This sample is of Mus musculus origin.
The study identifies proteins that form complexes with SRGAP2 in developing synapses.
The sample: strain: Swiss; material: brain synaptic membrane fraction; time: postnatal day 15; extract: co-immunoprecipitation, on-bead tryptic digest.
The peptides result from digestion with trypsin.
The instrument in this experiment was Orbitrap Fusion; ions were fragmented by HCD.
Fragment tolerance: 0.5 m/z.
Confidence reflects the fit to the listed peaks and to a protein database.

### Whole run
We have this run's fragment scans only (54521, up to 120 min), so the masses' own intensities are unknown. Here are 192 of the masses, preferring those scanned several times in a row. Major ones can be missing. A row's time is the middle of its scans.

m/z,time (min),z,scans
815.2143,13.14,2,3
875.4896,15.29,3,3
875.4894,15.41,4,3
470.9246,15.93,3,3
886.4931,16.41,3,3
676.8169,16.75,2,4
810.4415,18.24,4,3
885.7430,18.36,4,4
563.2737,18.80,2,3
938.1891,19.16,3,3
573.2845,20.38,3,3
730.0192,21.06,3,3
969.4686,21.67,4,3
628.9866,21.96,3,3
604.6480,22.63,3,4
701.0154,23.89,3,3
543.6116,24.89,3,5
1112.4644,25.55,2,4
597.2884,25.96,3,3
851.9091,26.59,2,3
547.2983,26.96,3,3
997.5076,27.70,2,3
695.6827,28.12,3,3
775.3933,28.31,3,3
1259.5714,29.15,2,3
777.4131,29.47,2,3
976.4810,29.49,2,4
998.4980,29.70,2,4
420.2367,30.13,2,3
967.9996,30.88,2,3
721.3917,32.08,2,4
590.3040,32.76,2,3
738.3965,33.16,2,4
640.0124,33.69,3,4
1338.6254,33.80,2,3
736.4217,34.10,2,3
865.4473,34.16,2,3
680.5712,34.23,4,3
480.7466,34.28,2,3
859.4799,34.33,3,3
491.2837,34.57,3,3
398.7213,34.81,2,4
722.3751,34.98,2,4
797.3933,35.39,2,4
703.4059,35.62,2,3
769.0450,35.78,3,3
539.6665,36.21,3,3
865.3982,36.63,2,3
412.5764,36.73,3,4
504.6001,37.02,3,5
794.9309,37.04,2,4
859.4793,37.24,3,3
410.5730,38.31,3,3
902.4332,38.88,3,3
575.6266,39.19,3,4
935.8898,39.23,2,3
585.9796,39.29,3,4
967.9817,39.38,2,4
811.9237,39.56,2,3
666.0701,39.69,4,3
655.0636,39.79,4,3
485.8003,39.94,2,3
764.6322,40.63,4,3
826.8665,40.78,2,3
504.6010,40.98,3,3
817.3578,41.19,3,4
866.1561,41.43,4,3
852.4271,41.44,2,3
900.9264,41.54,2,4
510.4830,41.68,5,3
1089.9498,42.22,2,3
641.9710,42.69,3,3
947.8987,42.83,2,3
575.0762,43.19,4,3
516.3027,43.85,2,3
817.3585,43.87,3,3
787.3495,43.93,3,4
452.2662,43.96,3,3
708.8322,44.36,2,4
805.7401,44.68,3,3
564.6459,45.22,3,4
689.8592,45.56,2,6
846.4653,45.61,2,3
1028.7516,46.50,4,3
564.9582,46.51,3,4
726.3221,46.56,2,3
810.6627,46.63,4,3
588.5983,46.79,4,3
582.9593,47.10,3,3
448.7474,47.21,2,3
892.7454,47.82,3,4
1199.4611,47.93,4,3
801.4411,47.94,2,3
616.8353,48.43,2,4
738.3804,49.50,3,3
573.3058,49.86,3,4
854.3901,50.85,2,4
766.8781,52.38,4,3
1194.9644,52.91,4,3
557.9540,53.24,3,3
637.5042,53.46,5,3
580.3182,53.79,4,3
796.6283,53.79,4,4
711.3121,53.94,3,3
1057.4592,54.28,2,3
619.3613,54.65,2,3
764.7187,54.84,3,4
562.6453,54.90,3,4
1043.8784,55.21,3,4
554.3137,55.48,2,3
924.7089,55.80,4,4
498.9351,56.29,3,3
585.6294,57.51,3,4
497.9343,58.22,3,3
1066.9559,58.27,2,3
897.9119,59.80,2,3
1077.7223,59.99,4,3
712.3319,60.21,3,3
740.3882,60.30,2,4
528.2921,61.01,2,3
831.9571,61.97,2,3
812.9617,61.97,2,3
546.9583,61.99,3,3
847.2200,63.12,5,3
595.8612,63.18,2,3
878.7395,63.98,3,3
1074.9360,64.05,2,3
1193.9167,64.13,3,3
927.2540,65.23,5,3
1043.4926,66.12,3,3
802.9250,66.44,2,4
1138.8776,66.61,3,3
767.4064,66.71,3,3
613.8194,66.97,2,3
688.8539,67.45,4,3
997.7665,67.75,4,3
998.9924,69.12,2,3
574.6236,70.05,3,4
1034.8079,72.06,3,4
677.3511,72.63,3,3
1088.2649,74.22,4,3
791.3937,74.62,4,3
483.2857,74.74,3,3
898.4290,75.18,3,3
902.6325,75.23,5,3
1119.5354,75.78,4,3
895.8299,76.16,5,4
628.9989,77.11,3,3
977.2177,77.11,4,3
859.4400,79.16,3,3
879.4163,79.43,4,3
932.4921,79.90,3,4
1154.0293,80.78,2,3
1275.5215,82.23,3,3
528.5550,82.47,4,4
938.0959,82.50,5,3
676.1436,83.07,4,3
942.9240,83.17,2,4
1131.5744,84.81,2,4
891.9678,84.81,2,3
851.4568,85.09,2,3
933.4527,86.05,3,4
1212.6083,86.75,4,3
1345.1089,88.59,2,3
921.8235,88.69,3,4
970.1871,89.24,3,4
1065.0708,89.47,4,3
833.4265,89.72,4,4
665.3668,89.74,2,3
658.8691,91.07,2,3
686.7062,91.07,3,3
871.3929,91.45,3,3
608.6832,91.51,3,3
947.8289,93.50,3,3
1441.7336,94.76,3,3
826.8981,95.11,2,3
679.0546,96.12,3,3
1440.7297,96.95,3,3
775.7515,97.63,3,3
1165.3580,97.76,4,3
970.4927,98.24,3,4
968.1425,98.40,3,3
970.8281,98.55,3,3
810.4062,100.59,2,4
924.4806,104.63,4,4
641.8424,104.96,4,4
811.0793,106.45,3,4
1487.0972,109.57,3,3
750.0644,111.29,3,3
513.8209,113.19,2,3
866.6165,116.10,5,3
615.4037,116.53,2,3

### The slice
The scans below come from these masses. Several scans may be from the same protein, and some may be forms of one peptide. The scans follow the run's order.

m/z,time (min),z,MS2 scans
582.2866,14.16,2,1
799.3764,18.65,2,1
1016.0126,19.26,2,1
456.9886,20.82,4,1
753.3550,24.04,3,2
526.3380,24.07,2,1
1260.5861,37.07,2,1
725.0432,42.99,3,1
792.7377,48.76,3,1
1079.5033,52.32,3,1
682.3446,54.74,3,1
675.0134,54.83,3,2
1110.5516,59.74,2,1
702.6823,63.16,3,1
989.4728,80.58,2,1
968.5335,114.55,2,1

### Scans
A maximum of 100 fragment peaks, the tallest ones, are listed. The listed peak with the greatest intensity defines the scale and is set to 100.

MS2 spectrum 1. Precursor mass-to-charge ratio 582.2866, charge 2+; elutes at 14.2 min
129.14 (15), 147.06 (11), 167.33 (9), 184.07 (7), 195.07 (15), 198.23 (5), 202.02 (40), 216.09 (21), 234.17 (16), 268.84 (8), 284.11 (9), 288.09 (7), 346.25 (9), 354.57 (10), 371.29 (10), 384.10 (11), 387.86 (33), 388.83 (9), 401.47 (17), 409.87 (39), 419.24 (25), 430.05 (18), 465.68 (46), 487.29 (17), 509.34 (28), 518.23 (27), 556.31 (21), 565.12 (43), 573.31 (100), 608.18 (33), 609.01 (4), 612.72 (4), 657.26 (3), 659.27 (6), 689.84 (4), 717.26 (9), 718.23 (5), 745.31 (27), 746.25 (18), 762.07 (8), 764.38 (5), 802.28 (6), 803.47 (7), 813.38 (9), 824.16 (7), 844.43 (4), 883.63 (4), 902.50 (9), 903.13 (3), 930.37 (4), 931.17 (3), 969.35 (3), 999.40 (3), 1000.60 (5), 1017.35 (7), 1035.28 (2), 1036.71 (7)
Candidate: GHRQEHGQSK
Estimated confidence: 0.99
Peak annotations: 573.31 = parent-H2O^2; 465.68 = b(8)^2; 608.18 = b(5); 509.34 = b(9)^2; 745.31 = b(6); 419.24 = y(4); 216.09 = y(2)-H2O; 556.31 = y(5); 234.17 = y(2); 195.07 = b(2); 129.14 = y(1)-H2O; 147.06 = y(1); 813.38 = y(7); 1017.35 = b(9); 802.28 = b(7); 609.01 = b(5)+i; 930.37 = b(8); 969.35 = y(8); 999.40 = b(9)-H2O

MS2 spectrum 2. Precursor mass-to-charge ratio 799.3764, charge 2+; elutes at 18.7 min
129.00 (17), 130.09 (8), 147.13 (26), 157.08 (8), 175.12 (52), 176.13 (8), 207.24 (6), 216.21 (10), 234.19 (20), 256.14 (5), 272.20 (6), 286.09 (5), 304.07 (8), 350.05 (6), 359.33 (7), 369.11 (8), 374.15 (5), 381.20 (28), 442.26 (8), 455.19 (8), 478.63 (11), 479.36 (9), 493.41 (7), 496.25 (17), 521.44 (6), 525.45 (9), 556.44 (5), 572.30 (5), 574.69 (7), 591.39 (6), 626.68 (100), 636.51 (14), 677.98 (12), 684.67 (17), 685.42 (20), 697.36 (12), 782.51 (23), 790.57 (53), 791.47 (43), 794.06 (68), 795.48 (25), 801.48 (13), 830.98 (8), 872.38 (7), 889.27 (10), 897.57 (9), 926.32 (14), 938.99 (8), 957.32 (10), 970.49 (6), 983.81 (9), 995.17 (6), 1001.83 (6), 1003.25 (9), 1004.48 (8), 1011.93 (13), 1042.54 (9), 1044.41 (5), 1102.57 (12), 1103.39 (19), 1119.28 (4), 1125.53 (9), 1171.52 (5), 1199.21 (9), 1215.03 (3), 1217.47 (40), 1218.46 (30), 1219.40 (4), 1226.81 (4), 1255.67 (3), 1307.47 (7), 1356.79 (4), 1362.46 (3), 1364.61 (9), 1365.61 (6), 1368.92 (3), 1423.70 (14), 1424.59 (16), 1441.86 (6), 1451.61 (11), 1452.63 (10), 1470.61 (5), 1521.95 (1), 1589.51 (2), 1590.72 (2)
Candidate: NDVSRENSTVDFSK
Estimated confidence: 0.99
Peak annotations: 790.57 = parent-H2O^2; 1217.47 = b(11); 1218.46 = b(11)+i; 381.20 = y(3); 147.13 = y(1); 234.19 = y(2); 496.25 = y(4); 1423.70 = a(13); 1102.57 = b(10); 1451.61 = b(13); 216.21 = y(2)-H2O; 1452.63 = b(13)+i; 897.57 = y(8); 1364.61 = b(12); 1365.61 = b(12)+i; 572.30 = b(5)

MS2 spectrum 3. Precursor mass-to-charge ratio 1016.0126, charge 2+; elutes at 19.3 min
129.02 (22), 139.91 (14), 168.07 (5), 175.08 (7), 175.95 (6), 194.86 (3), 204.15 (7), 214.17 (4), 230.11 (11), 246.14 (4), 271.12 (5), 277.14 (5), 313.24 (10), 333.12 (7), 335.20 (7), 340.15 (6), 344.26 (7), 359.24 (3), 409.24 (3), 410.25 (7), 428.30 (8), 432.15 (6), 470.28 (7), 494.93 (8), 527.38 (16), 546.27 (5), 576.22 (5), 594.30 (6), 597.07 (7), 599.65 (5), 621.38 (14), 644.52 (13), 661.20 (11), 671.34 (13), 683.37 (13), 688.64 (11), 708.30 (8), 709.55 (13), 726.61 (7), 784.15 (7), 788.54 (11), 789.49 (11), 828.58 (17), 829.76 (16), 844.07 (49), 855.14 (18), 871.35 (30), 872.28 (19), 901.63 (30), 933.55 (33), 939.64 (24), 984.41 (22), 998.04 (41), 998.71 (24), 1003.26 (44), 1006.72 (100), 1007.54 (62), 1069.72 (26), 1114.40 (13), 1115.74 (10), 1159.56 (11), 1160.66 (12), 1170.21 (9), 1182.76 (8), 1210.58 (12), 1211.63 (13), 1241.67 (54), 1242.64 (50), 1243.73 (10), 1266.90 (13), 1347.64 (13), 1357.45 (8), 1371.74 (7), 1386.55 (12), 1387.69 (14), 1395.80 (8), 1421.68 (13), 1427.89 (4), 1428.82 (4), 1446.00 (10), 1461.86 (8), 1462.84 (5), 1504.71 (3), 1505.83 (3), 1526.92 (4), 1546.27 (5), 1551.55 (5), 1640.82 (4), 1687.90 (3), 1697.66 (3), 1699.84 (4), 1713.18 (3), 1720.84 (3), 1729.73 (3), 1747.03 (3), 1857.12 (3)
Candidate: TQNPQNHLLLSQEGHSAR as its M+1 isotope
Estimated confidence: 0.99
Peak annotations: 1006.72 = parent-H2O^2; 844.07 = y(15)^2; 933.55 = b(8); 871.35 = y(8); 984.41 = y(9); 872.28 = y(8)+i; 527.38 = y(5); 683.37 = b(6); 1347.64 = y(12); 1210.58 = y(11); 230.11 = b(2); 1159.56 = b(10); 1461.86 = y(13); 333.12 = y(3); 344.26 = b(3); 470.28 = y(4); 175.08 = y(1); 1462.84 = y(13)+i; 246.14 = y(2); 1697.66 = b(15)

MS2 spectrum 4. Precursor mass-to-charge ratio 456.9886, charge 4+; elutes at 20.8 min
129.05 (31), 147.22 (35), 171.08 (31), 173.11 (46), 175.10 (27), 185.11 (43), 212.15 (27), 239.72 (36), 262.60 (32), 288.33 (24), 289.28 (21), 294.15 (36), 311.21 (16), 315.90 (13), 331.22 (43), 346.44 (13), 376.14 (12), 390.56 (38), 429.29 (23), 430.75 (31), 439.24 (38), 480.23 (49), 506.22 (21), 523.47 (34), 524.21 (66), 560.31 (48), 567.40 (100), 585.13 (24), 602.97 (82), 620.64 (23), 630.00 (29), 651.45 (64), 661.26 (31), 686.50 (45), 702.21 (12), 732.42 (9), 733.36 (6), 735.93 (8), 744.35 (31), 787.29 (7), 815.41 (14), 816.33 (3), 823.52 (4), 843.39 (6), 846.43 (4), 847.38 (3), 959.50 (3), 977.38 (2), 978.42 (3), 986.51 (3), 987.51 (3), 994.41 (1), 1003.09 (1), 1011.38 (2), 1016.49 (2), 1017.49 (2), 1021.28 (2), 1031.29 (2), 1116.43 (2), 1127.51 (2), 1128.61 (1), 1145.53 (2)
Candidate: RHETPASSVTEALDRR
Estimated confidence: 0.99
Peak annotations: 567.40 = y(10)^2; 602.97 = y(11)^2; 524.21 = b(4); 651.45 = y(12)^2; 480.23 = y(8)^2; 331.22 = y(2); 294.15 = b(2); 262.60 = b(4)^2; 129.05 = a(1); 430.75 = y(7)^2; 175.10 = y(1); 212.15 = b(3)^2; 506.22 = b(4)-H2O; 311.21 = b(5)^2; 315.90 = y(5)^2; 702.21 = y(13)^2; 843.39 = y(7)-NH3; 959.50 = y(8)

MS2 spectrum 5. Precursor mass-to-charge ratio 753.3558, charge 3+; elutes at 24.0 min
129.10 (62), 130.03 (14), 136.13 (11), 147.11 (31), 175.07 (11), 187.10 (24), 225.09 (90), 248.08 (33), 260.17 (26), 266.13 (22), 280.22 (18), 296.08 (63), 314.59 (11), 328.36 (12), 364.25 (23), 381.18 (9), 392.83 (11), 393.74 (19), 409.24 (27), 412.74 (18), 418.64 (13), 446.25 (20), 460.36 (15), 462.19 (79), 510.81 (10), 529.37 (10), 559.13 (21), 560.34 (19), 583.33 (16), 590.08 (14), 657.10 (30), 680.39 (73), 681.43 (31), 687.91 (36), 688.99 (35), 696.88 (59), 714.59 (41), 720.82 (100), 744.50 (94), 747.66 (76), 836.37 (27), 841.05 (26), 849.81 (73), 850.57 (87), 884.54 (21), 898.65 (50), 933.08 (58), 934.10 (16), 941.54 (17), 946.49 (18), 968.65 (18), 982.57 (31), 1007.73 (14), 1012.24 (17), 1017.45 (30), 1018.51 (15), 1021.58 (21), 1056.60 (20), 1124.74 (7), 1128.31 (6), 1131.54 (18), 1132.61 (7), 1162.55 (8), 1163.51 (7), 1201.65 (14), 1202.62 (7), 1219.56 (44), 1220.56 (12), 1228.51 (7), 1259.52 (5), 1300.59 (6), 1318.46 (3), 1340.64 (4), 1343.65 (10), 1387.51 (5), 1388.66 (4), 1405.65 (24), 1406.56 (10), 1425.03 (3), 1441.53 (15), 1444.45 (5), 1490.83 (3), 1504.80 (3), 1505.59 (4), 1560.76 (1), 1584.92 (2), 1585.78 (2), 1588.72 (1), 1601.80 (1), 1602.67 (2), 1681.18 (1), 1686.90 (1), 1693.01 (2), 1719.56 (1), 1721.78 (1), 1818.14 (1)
Candidate: HSAPS[+79.9663]PPVSVGSEEHPHSVLK
Estimated confidence: 0.98
Peak annotations: 720.82 = parent-H3PO4^3; 225.09 = b(2); 462.19 = b(5)-H3PO4; 747.66 = parent-H2O^3; 849.81 = y(16)^2; 680.39 = y(6); 296.08 = b(3); 129.10 = y(1)-H2O; 933.08 = y(18)-H3PO4^2 or y(17)^2; 1219.56 = y(11); 681.43 = y(6)+i; 147.11 = y(1); 1017.45 = y(19)^2; 657.10 = b(13)^2 or b(6); 409.24 = y(7)^2; 841.05 = y(16)-H2O^2; 260.17 = y(2); 1405.65 = y(13); 884.54 = y(17)-H3PO4^2; 1056.60 = b(20)^2; 446.25 = y(4); 946.49 = y(8); 968.65 = y(19)-H3PO4^2; 280.22 = b(6)-H3PO4^2; 1012.24 = y(20)-H3PO4^2; 941.54 = b(18)-H2O^2 or b(10)-H3PO4; 583.33 = y(5); 1441.53 = b(14); 1007.73 = b(20)-H3PO4^2; 1220.56 = y(11)+i; 1406.56 = y(13)+i; 1343.65 = b(14)-H3PO4; 1162.55 = y(10); 1163.51 = y(10)+i; 1300.59 = y(12)-H2O; 1504.80 = y(14); 1601.80 = y(15)

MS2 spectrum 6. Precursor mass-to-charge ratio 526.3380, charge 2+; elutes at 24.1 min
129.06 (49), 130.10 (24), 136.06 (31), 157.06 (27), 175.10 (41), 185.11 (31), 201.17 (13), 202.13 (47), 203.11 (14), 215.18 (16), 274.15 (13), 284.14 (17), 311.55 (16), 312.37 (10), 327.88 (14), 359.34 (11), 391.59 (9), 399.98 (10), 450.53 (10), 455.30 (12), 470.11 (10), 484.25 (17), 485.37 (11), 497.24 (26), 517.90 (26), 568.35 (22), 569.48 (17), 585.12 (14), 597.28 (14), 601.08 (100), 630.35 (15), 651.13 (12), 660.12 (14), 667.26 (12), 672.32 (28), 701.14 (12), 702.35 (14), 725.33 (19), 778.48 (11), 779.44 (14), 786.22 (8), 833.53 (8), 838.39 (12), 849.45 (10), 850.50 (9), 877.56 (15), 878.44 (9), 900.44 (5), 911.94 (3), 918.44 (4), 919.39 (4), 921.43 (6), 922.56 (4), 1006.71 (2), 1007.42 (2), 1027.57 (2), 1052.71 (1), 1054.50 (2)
Candidate: LANRIPIVR
Estimated confidence: 0.70
Peak annotations: 175.10 = y(1); 185.11 = b(2); 157.06 = y(1)-H2O or a(2); 568.35 = b(5); 484.25 = y(4); 877.56 = b(8); 597.28 = y(5); 274.15 = y(2); 455.30 = b(4); 778.48 = b(7); 878.44 = b(8)+i; 921.43 = y(8)-NH3; 922.56 = y(8)-NH3+i

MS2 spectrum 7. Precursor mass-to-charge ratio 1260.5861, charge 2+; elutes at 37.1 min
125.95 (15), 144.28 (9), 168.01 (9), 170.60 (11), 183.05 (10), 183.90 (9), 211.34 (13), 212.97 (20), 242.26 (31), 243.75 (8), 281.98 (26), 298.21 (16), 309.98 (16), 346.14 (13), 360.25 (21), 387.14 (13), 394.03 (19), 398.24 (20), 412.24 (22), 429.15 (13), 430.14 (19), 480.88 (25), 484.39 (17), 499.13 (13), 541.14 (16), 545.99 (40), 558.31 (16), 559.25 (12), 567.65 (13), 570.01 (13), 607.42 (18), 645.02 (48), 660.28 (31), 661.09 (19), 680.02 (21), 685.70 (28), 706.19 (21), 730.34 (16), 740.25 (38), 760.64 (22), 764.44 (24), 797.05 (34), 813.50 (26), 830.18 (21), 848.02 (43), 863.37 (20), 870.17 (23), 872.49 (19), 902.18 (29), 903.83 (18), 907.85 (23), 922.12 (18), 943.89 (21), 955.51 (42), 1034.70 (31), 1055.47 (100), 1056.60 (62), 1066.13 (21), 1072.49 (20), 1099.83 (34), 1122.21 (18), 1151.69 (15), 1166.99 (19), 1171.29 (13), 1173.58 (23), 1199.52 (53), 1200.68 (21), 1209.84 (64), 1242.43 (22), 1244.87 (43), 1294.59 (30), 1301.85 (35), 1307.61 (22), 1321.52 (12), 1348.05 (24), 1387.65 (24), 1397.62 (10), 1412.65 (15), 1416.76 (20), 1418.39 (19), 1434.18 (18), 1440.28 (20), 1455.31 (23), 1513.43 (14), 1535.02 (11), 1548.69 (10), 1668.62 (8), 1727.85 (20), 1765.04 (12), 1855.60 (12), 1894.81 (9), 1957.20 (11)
Candidate: LQSTEFSPSGSEAGSPGLQNGEGQR
Estimated confidence: 0.90
Peak annotations: 1055.47 = y(10); 1056.60 = y(10)+i; 1199.52 = y(12); 545.99 = y(5); 1034.70 = b(10); 242.26 = b(2); 660.28 = y(6); 907.85 = y(19)^2; 412.24 = b(4)-H2O; 706.19 = b(6); 360.25 = y(3); 1200.68 = y(12)+i; 1727.85 = y(18); 430.14 = b(4); 872.49 = b(8)-H2O; 541.14 = b(5)-H2O; 1321.52 = b(13)

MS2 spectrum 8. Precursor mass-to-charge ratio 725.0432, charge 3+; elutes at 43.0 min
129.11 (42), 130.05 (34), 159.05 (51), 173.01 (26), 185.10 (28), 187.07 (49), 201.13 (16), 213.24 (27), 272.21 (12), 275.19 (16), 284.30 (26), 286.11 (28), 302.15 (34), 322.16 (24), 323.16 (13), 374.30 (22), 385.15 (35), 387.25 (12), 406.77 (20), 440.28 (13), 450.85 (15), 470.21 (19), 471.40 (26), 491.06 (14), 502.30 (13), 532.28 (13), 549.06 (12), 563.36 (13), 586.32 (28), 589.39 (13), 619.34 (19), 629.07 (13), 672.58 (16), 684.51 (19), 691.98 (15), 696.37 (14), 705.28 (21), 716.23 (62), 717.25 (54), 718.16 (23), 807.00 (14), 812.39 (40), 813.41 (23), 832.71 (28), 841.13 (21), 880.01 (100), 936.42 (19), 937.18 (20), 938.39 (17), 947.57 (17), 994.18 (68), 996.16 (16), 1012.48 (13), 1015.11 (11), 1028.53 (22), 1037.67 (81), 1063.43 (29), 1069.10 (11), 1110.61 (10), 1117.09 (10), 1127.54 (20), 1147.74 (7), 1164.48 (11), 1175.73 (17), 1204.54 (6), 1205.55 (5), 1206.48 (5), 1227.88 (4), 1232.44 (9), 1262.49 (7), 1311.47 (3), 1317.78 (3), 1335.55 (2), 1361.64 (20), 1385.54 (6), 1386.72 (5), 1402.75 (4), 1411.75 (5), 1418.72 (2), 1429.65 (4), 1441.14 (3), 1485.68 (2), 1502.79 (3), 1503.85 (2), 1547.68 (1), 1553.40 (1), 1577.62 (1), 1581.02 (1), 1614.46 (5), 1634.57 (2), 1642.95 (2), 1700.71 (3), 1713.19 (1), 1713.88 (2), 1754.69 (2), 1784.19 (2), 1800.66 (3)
Candidate: VSDLGQFIRESEPEPDVKK
Estimated confidence: 0.99
Peak annotations: 880.01 = y(15)^2; 1037.67 = y(18)^2; 994.18 = y(17)^2; 159.05 = a(2); 187.07 = b(2); 129.11 = y(1)-H2O; 812.39 = y(7); 302.15 = b(3); 586.32 = y(5); 471.40 = y(8)^2; 813.41 = y(7)+i; 1028.53 = y(9); 374.30 = y(3); 406.77 = y(7)^2; 1127.54 = b(10)-H2O; 1361.64 = b(12); 936.42 = y(16)^2; 275.19 = y(2); 691.98 = y(18)^3

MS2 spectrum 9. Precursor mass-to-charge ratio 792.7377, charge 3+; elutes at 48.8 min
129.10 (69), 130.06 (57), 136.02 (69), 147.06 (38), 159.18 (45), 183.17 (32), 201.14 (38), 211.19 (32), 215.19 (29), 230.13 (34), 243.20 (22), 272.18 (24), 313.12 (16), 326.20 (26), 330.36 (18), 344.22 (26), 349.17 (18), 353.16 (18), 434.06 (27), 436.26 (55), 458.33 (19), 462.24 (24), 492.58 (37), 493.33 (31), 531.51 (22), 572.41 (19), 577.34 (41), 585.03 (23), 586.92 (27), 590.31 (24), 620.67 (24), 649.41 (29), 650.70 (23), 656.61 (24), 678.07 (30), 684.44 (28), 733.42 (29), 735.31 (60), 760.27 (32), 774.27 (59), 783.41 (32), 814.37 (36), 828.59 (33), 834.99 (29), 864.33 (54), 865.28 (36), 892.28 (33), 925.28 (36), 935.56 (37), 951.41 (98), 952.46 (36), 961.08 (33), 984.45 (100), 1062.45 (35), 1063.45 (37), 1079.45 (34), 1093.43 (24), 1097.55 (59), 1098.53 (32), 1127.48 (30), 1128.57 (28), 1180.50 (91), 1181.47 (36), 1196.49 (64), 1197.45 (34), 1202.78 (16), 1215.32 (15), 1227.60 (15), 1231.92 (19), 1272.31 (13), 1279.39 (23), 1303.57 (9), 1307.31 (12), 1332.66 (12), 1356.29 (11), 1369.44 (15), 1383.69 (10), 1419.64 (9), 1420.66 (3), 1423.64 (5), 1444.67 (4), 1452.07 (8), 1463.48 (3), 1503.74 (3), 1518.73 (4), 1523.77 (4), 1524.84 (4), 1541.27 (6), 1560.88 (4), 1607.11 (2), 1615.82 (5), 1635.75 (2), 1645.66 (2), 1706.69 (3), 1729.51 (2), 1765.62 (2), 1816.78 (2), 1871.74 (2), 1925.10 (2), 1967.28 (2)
Candidate: RLGDSSSAPLLVTQSEGTDLSSR
Estimated confidence: 0.99
Peak annotations: 984.45 = b(10); 951.41 = y(9); 1180.50 = y(11); 136.02 = b(2)^2; 129.10 = a(1); 1196.49 = b(12); 735.31 = y(7); 774.27 = b(8); 1097.55 = b(11); 436.26 = b(9)^2; 864.33 = y(8); 577.34 = y(5); 952.46 = y(9)+i; 865.28 = y(8)+i; 1181.47 = y(11)+i; 1062.45 = y(10)-NH3; 1197.45 = b(12)+i; 1079.45 = y(10); 1098.53 = b(11)+i; 649.41 = b(13)^2; 462.24 = y(4); 590.31 = b(12)-NH3^2 or b(12)-H2O^2; 349.17 = y(3)

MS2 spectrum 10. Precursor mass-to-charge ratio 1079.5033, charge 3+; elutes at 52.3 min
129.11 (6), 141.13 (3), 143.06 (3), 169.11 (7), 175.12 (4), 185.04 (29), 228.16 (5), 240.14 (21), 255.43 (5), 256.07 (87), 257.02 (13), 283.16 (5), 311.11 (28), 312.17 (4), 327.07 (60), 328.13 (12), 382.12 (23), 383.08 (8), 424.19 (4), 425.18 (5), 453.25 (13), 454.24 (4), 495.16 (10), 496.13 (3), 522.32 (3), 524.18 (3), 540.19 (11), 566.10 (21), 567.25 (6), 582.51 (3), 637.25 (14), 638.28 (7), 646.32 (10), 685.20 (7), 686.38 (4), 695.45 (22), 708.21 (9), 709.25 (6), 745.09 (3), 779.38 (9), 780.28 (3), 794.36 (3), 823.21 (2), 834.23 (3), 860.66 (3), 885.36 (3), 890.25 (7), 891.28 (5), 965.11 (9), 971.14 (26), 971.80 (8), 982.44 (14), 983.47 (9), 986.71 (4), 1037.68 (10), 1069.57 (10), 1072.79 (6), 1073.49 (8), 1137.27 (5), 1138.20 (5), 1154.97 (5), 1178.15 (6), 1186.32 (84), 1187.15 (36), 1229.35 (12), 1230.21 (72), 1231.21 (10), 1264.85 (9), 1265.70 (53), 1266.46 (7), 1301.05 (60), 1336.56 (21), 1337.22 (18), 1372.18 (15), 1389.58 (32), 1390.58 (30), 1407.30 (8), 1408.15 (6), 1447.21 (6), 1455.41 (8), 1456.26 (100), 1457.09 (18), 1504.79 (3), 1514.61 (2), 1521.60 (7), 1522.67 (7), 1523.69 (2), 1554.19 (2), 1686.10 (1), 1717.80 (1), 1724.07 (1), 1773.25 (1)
Candidate: [+42.0106]-AAAAPAAAAASPEAPAVSGSADPETGDEDSREVR
Estimated confidence: 0.99
Peak annotations: 256.07 = b(3); 1186.32 = y(23)^2; 327.07 = b(4); 1301.05 = y(26)^2; 1389.58 = y(12); 1390.58 = y(12)+i; 185.04 = b(2); 971.14 = y(30)^3; 695.45 = y(12)^2; 1336.56 = y(27)^2; 566.10 = b(7); 637.25 = b(8); 1229.35 = y(24)^2 or b(28)-H2O^2; 1037.68 = y(20)^2 or b(24)^2; 495.16 = b(6); 646.32 = y(5); 708.21 = b(9); 1264.85 = y(25)^2; 779.38 = b(10); 1455.41 = y(30)^2; 1407.30 = y(29)^2; 638.28 = b(8)+i; 890.25 = y(7); 567.25 = b(7)+i; 228.16 = a(3); 891.28 = y(7)+i; 424.19 = b(5); 175.12 = y(1); 496.13 = b(6)+i; 780.28 = b(10)+i

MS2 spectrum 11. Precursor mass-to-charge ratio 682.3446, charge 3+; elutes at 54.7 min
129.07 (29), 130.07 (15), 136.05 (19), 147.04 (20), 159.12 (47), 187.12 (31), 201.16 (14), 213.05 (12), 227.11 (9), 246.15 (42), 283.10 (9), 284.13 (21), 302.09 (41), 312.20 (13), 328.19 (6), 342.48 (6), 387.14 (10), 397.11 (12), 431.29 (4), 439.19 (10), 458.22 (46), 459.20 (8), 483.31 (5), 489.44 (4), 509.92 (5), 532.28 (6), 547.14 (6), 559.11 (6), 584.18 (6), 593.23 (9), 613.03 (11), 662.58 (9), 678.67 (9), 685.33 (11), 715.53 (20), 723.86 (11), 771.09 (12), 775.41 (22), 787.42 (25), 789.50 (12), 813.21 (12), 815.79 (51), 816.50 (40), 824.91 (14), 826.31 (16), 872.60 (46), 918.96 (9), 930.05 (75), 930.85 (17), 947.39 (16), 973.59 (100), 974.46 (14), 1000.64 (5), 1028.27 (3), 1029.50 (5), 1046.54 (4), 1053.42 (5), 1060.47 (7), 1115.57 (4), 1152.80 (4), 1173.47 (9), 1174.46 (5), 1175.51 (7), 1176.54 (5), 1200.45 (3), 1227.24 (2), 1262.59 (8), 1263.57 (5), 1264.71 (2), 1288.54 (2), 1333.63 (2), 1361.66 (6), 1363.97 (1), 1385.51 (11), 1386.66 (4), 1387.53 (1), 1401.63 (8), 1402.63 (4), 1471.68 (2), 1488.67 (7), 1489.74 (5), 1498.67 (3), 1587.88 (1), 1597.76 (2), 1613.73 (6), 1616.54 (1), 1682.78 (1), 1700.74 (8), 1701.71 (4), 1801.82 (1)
Compared with scan 8, this peptide measures about 128.10 Da lighter. Shared peaks include scan 8's b(2), b(3) and b(12). Shifted by that mass, divided by the ion's charge: that scan's y(2) to 147.04 (y(1) here), y(3) to 246.15 (y(2) here), y(5) to 458.22 (y(4) here), y(15)^2 to 815.79 (y(14)^2 here), y(16)^2 to 872.60 (y(15)^2 here).
Candidate: VSDLGQFIRESEPEPDVK
Estimated confidence: 0.99
Peak annotations: 973.59 = y(17)^2; 930.05 = y(16)^2; 815.79 = y(14)^2; 159.12 = a(2); 872.60 = y(15)^2; 458.22 = y(4); 246.15 = y(2); 302.09 = b(3); 187.12 = b(2); 129.07 = y(1)-H2O; 787.42 = y(13)^2; 284.13 = b(3)-H2O; 147.04 = y(1); 397.11 = b(4)-H2O; 723.86 = y(12)^2; 387.14 = a(4); 593.23 = y(10)^2; 459.20 = y(4)+i; 1613.73 = y(14)-NH3; 584.18 = y(10)-H2O^2; 1361.66 = b(12); 1029.50 = y(9)

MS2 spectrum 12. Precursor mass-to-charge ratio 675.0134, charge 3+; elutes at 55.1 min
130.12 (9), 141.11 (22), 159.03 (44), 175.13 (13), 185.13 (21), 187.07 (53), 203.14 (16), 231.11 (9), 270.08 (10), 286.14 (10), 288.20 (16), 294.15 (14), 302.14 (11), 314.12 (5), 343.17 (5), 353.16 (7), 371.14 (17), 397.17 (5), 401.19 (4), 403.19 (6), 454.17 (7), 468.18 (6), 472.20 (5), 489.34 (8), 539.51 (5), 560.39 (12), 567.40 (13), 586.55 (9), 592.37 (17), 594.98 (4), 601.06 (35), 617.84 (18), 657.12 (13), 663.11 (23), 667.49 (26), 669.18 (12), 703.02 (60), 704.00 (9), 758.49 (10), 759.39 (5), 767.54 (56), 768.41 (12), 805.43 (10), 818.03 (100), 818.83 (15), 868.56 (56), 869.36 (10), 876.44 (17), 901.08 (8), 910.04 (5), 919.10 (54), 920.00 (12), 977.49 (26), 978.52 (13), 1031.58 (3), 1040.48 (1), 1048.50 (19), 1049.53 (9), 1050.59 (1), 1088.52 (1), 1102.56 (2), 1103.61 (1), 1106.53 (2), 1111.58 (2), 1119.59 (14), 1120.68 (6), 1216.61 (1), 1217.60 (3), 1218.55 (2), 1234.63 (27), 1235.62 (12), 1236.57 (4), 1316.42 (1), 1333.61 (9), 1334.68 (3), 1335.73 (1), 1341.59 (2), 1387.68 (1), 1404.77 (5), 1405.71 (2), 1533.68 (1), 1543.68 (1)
Candidate: unknown

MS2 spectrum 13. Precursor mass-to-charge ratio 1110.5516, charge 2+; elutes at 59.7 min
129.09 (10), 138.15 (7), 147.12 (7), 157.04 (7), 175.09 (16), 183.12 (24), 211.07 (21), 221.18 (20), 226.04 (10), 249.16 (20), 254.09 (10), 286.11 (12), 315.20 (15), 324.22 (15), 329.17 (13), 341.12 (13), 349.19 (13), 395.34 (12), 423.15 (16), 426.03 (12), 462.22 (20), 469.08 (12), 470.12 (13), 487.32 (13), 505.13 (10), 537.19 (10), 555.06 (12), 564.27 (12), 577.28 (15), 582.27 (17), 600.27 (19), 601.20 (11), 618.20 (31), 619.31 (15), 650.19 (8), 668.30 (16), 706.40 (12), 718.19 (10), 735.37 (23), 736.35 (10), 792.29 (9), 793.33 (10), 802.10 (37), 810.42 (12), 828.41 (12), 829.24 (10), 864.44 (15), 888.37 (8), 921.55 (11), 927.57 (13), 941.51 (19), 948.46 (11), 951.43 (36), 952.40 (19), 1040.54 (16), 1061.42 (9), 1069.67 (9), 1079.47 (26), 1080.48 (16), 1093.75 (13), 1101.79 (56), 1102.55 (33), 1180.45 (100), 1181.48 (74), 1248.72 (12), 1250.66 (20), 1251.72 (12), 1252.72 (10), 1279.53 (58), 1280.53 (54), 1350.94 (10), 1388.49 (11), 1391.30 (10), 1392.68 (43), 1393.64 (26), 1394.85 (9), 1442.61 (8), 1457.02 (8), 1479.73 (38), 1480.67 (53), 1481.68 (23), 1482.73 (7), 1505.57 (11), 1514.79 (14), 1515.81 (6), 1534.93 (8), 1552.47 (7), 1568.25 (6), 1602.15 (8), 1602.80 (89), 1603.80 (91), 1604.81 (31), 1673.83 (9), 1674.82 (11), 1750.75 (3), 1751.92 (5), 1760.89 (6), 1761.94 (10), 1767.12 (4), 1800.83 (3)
Compared with scan 9, this peptide measures about 156.10 Da lighter. The peaks in common include that scan's y(3), y(4), y(5), y(7), y(8), y(9), y(10) and y(11). Moved by the same mass: that scan's b(8) to 618.20 (b(7) here), b(10) to 828.41 (b(9) here), b(11) to 941.51 (b(10) here), b(12) to 1040.54 (b(11) here).
Candidate: LGDSSSAPLLVTQSEGTDLSSR
Estimated confidence: 0.99
Peak annotations: 1180.45 = y(11); 1603.80 = y(15)+i; 1602.80 = y(15); 1181.48 = y(11)+i; 1279.53 = y(12); 1101.79 = parent-H2O^2; 1280.53 = y(12)+i; 1392.68 = y(13); 802.10 = y(15)^2; 951.43 = y(9); 618.20 = b(7); 1393.64 = y(13)+i; 1079.47 = y(10); 735.37 = y(7); 462.22 = y(4); 952.40 = y(9)+i; 600.27 = b(7)-H2O; 941.51 = b(10); 175.09 = y(1); 1080.48 = y(10)+i; 1040.54 = b(11); 577.28 = y(5); 864.44 = y(8); 619.31 = b(7)+i; 349.19 = y(3); 810.42 = b(9)-H2O; 286.11 = b(3); 828.41 = b(9); 1674.82 = y(16)+i; 736.35 = y(7)+i; 1061.42 = y(10)-H2O; 1673.83 = y(16); 157.04 = y(1)-H2O; 1760.89 = y(17)

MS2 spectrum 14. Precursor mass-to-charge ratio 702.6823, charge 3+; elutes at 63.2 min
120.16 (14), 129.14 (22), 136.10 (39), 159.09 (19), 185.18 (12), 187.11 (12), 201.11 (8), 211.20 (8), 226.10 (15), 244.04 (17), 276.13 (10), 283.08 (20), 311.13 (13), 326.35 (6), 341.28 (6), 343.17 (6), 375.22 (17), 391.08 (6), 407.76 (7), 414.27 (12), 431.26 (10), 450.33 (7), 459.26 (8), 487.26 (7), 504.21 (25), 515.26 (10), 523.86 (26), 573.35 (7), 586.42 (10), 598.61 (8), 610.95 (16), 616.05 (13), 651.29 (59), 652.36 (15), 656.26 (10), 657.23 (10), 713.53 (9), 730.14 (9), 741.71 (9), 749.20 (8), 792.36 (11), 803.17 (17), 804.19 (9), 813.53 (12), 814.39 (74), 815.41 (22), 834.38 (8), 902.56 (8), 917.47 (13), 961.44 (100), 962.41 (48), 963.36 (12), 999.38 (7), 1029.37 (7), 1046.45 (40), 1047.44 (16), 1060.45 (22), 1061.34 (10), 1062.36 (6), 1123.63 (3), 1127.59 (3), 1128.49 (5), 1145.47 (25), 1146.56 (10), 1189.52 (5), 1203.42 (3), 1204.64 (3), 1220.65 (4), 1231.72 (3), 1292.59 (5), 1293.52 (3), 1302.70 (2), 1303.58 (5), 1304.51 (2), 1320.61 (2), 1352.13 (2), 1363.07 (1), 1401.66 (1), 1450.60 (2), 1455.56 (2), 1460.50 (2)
Candidate: KTSNPQFNEVFYFEVTR
Estimated confidence: 0.99
Peak annotations: 961.44 = y(7); 814.39 = y(6); 651.29 = y(5); 962.41 = y(7)+i; 1046.45 = b(9); 136.10 = Imm-Y; 523.86 = b(9)^2; 504.21 = y(4); 1145.47 = b(10); 1060.45 = y(8); 815.41 = y(6)+i; 159.09 = b(3)^2; 375.22 = y(3); 1047.44 = b(9)+i; 120.16 = Imm-F; 917.47 = b(8); 431.26 = b(4); 656.26 = b(6); 1146.56 = b(10)+i; 276.13 = y(2); 1061.34 = y(8)+i; 586.42 = y(9)-H2O^2; 459.26 = b(8)^2; 1029.37 = b(9)-NH3; 573.35 = b(10)^2; 407.76 = y(6)^2; 487.26 = y(4)-NH3; 450.33 = b(8)-H2O^2; 326.35 = y(5)^2; 1303.58 = y(10); 1292.59 = b(11); 1128.49 = b(10)-NH3; 1189.52 = y(9); 1127.59 = b(10)-H2O; 1293.52 = b(11)+i; 1455.56 = b(12); 1304.51 = y(10)+i; 1450.60 = y(11)

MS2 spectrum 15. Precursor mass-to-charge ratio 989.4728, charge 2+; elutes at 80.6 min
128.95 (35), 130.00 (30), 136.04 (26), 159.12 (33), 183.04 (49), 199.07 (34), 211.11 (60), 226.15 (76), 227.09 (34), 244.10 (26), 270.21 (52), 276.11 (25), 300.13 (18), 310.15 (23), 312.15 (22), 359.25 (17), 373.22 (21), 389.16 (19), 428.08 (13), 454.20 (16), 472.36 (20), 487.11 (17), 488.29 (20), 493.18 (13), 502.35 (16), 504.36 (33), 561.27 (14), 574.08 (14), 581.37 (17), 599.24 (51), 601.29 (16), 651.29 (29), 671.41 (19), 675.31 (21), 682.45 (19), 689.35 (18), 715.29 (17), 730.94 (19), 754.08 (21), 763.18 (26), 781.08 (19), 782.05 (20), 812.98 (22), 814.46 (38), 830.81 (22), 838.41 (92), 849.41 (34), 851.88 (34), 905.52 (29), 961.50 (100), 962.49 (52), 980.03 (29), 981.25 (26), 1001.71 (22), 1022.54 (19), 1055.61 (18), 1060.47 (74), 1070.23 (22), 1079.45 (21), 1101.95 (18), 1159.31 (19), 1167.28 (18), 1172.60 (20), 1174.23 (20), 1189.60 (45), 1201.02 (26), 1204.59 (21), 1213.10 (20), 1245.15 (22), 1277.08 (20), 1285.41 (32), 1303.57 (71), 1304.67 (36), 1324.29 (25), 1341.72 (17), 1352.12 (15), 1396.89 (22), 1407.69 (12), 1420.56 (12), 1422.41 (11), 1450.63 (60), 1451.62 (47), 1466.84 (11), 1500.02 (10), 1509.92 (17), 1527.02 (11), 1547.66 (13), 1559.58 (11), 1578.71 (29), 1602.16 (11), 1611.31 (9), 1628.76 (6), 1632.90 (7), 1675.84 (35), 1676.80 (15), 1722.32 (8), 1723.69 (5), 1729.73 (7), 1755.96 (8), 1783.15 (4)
Compared with scan 14, the neutral mass is about 128.09 Da lighter. Shared peaks include scan 14's y(4), y(5), y(6), y(7), y(8), y(9), y(10) and y(11).
Candidate: TSNPQFNEVFYFEVTR
Estimated confidence: 0.99
Peak annotations: 961.50 = y(7); 838.41 = y(13)^2; 1060.47 = y(8); 1303.57 = y(10); 1450.63 = y(11); 962.49 = y(7)+i; 1451.62 = y(11)+i; 1189.60 = y(9); 814.46 = y(6); 1304.67 = y(10)+i; 1675.84 = y(13); 504.36 = y(4); 1578.71 = y(12); 651.29 = y(5); 136.04 = Imm-Y; 276.11 = y(2); 675.31 = b(6); 1172.60 = y(9)-NH3; 1676.80 = y(13)+i

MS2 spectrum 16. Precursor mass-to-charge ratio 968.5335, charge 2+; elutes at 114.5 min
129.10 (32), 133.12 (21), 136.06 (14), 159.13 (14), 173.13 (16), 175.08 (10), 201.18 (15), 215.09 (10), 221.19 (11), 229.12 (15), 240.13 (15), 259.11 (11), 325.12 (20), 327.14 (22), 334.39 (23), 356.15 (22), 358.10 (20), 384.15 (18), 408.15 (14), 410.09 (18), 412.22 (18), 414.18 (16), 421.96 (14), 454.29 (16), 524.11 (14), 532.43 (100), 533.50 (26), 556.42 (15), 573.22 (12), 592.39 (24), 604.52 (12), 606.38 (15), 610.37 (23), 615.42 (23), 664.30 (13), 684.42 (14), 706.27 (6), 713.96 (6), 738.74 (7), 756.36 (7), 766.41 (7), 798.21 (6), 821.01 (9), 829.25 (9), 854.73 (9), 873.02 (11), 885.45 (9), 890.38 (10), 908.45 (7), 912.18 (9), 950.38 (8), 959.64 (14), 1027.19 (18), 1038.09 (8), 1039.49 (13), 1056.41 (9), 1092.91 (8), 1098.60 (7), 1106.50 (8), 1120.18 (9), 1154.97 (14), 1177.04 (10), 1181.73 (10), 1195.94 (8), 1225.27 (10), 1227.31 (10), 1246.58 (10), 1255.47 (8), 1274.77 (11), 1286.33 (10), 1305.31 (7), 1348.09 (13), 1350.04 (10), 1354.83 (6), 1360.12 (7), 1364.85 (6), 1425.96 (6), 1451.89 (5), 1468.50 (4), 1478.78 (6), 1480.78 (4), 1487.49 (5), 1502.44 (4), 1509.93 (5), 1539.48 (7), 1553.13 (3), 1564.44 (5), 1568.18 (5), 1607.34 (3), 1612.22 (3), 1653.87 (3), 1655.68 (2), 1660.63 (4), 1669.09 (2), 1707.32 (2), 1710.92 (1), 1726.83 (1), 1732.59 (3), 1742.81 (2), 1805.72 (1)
Candidate: unassigned

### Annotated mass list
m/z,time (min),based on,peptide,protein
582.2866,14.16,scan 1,GHRQEHGQSK,Purg
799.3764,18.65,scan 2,NDVSRENSTVDFSK,Slc4a10
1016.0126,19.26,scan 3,TQNPQNHLLLSQEGHSAR as its M+1 isotope,Akap10
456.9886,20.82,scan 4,RHETPASSVTEALDRR,Akap10
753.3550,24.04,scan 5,HSAPS[+79.9663]PPVSVGSEEHPHSVLK,Purg
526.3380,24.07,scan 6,LANRIPIVR (uncertain),"Slc4a10, if the peptide is right"
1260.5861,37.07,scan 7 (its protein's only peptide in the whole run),LQSTEFSPSGSEAGSPGLQNGEGQR,Dmtn (rests on one peptide)
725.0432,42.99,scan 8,VSDLGQFIRESEPEPDVKK,Akap10
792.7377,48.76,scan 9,RLGDSSSAPLLVTQSEGTDLSSR,Akap10
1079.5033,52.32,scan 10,[+42.0106]-AAAAPAAAAASPEAPAVSGSADPETGDEDSREVR,a variant or close relative of Rasa2
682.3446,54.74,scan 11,VSDLGQFIRESEPEPDVK,Akap10
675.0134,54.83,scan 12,unassigned,-
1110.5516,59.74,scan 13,LGDSSSAPLLVTQSEGTDLSSR,Akap10
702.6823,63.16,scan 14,KTSNPQFNEVFYFEVTR,Rasa2
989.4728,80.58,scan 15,TSNPQFNEVFYFEVTR,Rasa2
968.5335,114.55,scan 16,unassigned,-

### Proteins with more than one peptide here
- Scans 1 and 5: 2 peptides of Purine-rich element-binding protein gamma (Purg, Q8R4E6). These scans cover residues 136-145 and 155-175 of its 350 residues.
- Scans 3, 4, 8, 9, 11 and 13: 6 peptides of A-kinase anchor protein 10, mitochondrial (Akap10, O88845). These scans cover residues 191-246 and 591-609 of its 662 residues.
- Scans 10, 14 and 15: 3 peptides of Ras GTPase-activating protein 2 (Rasa2, P58069) or of its close relatives.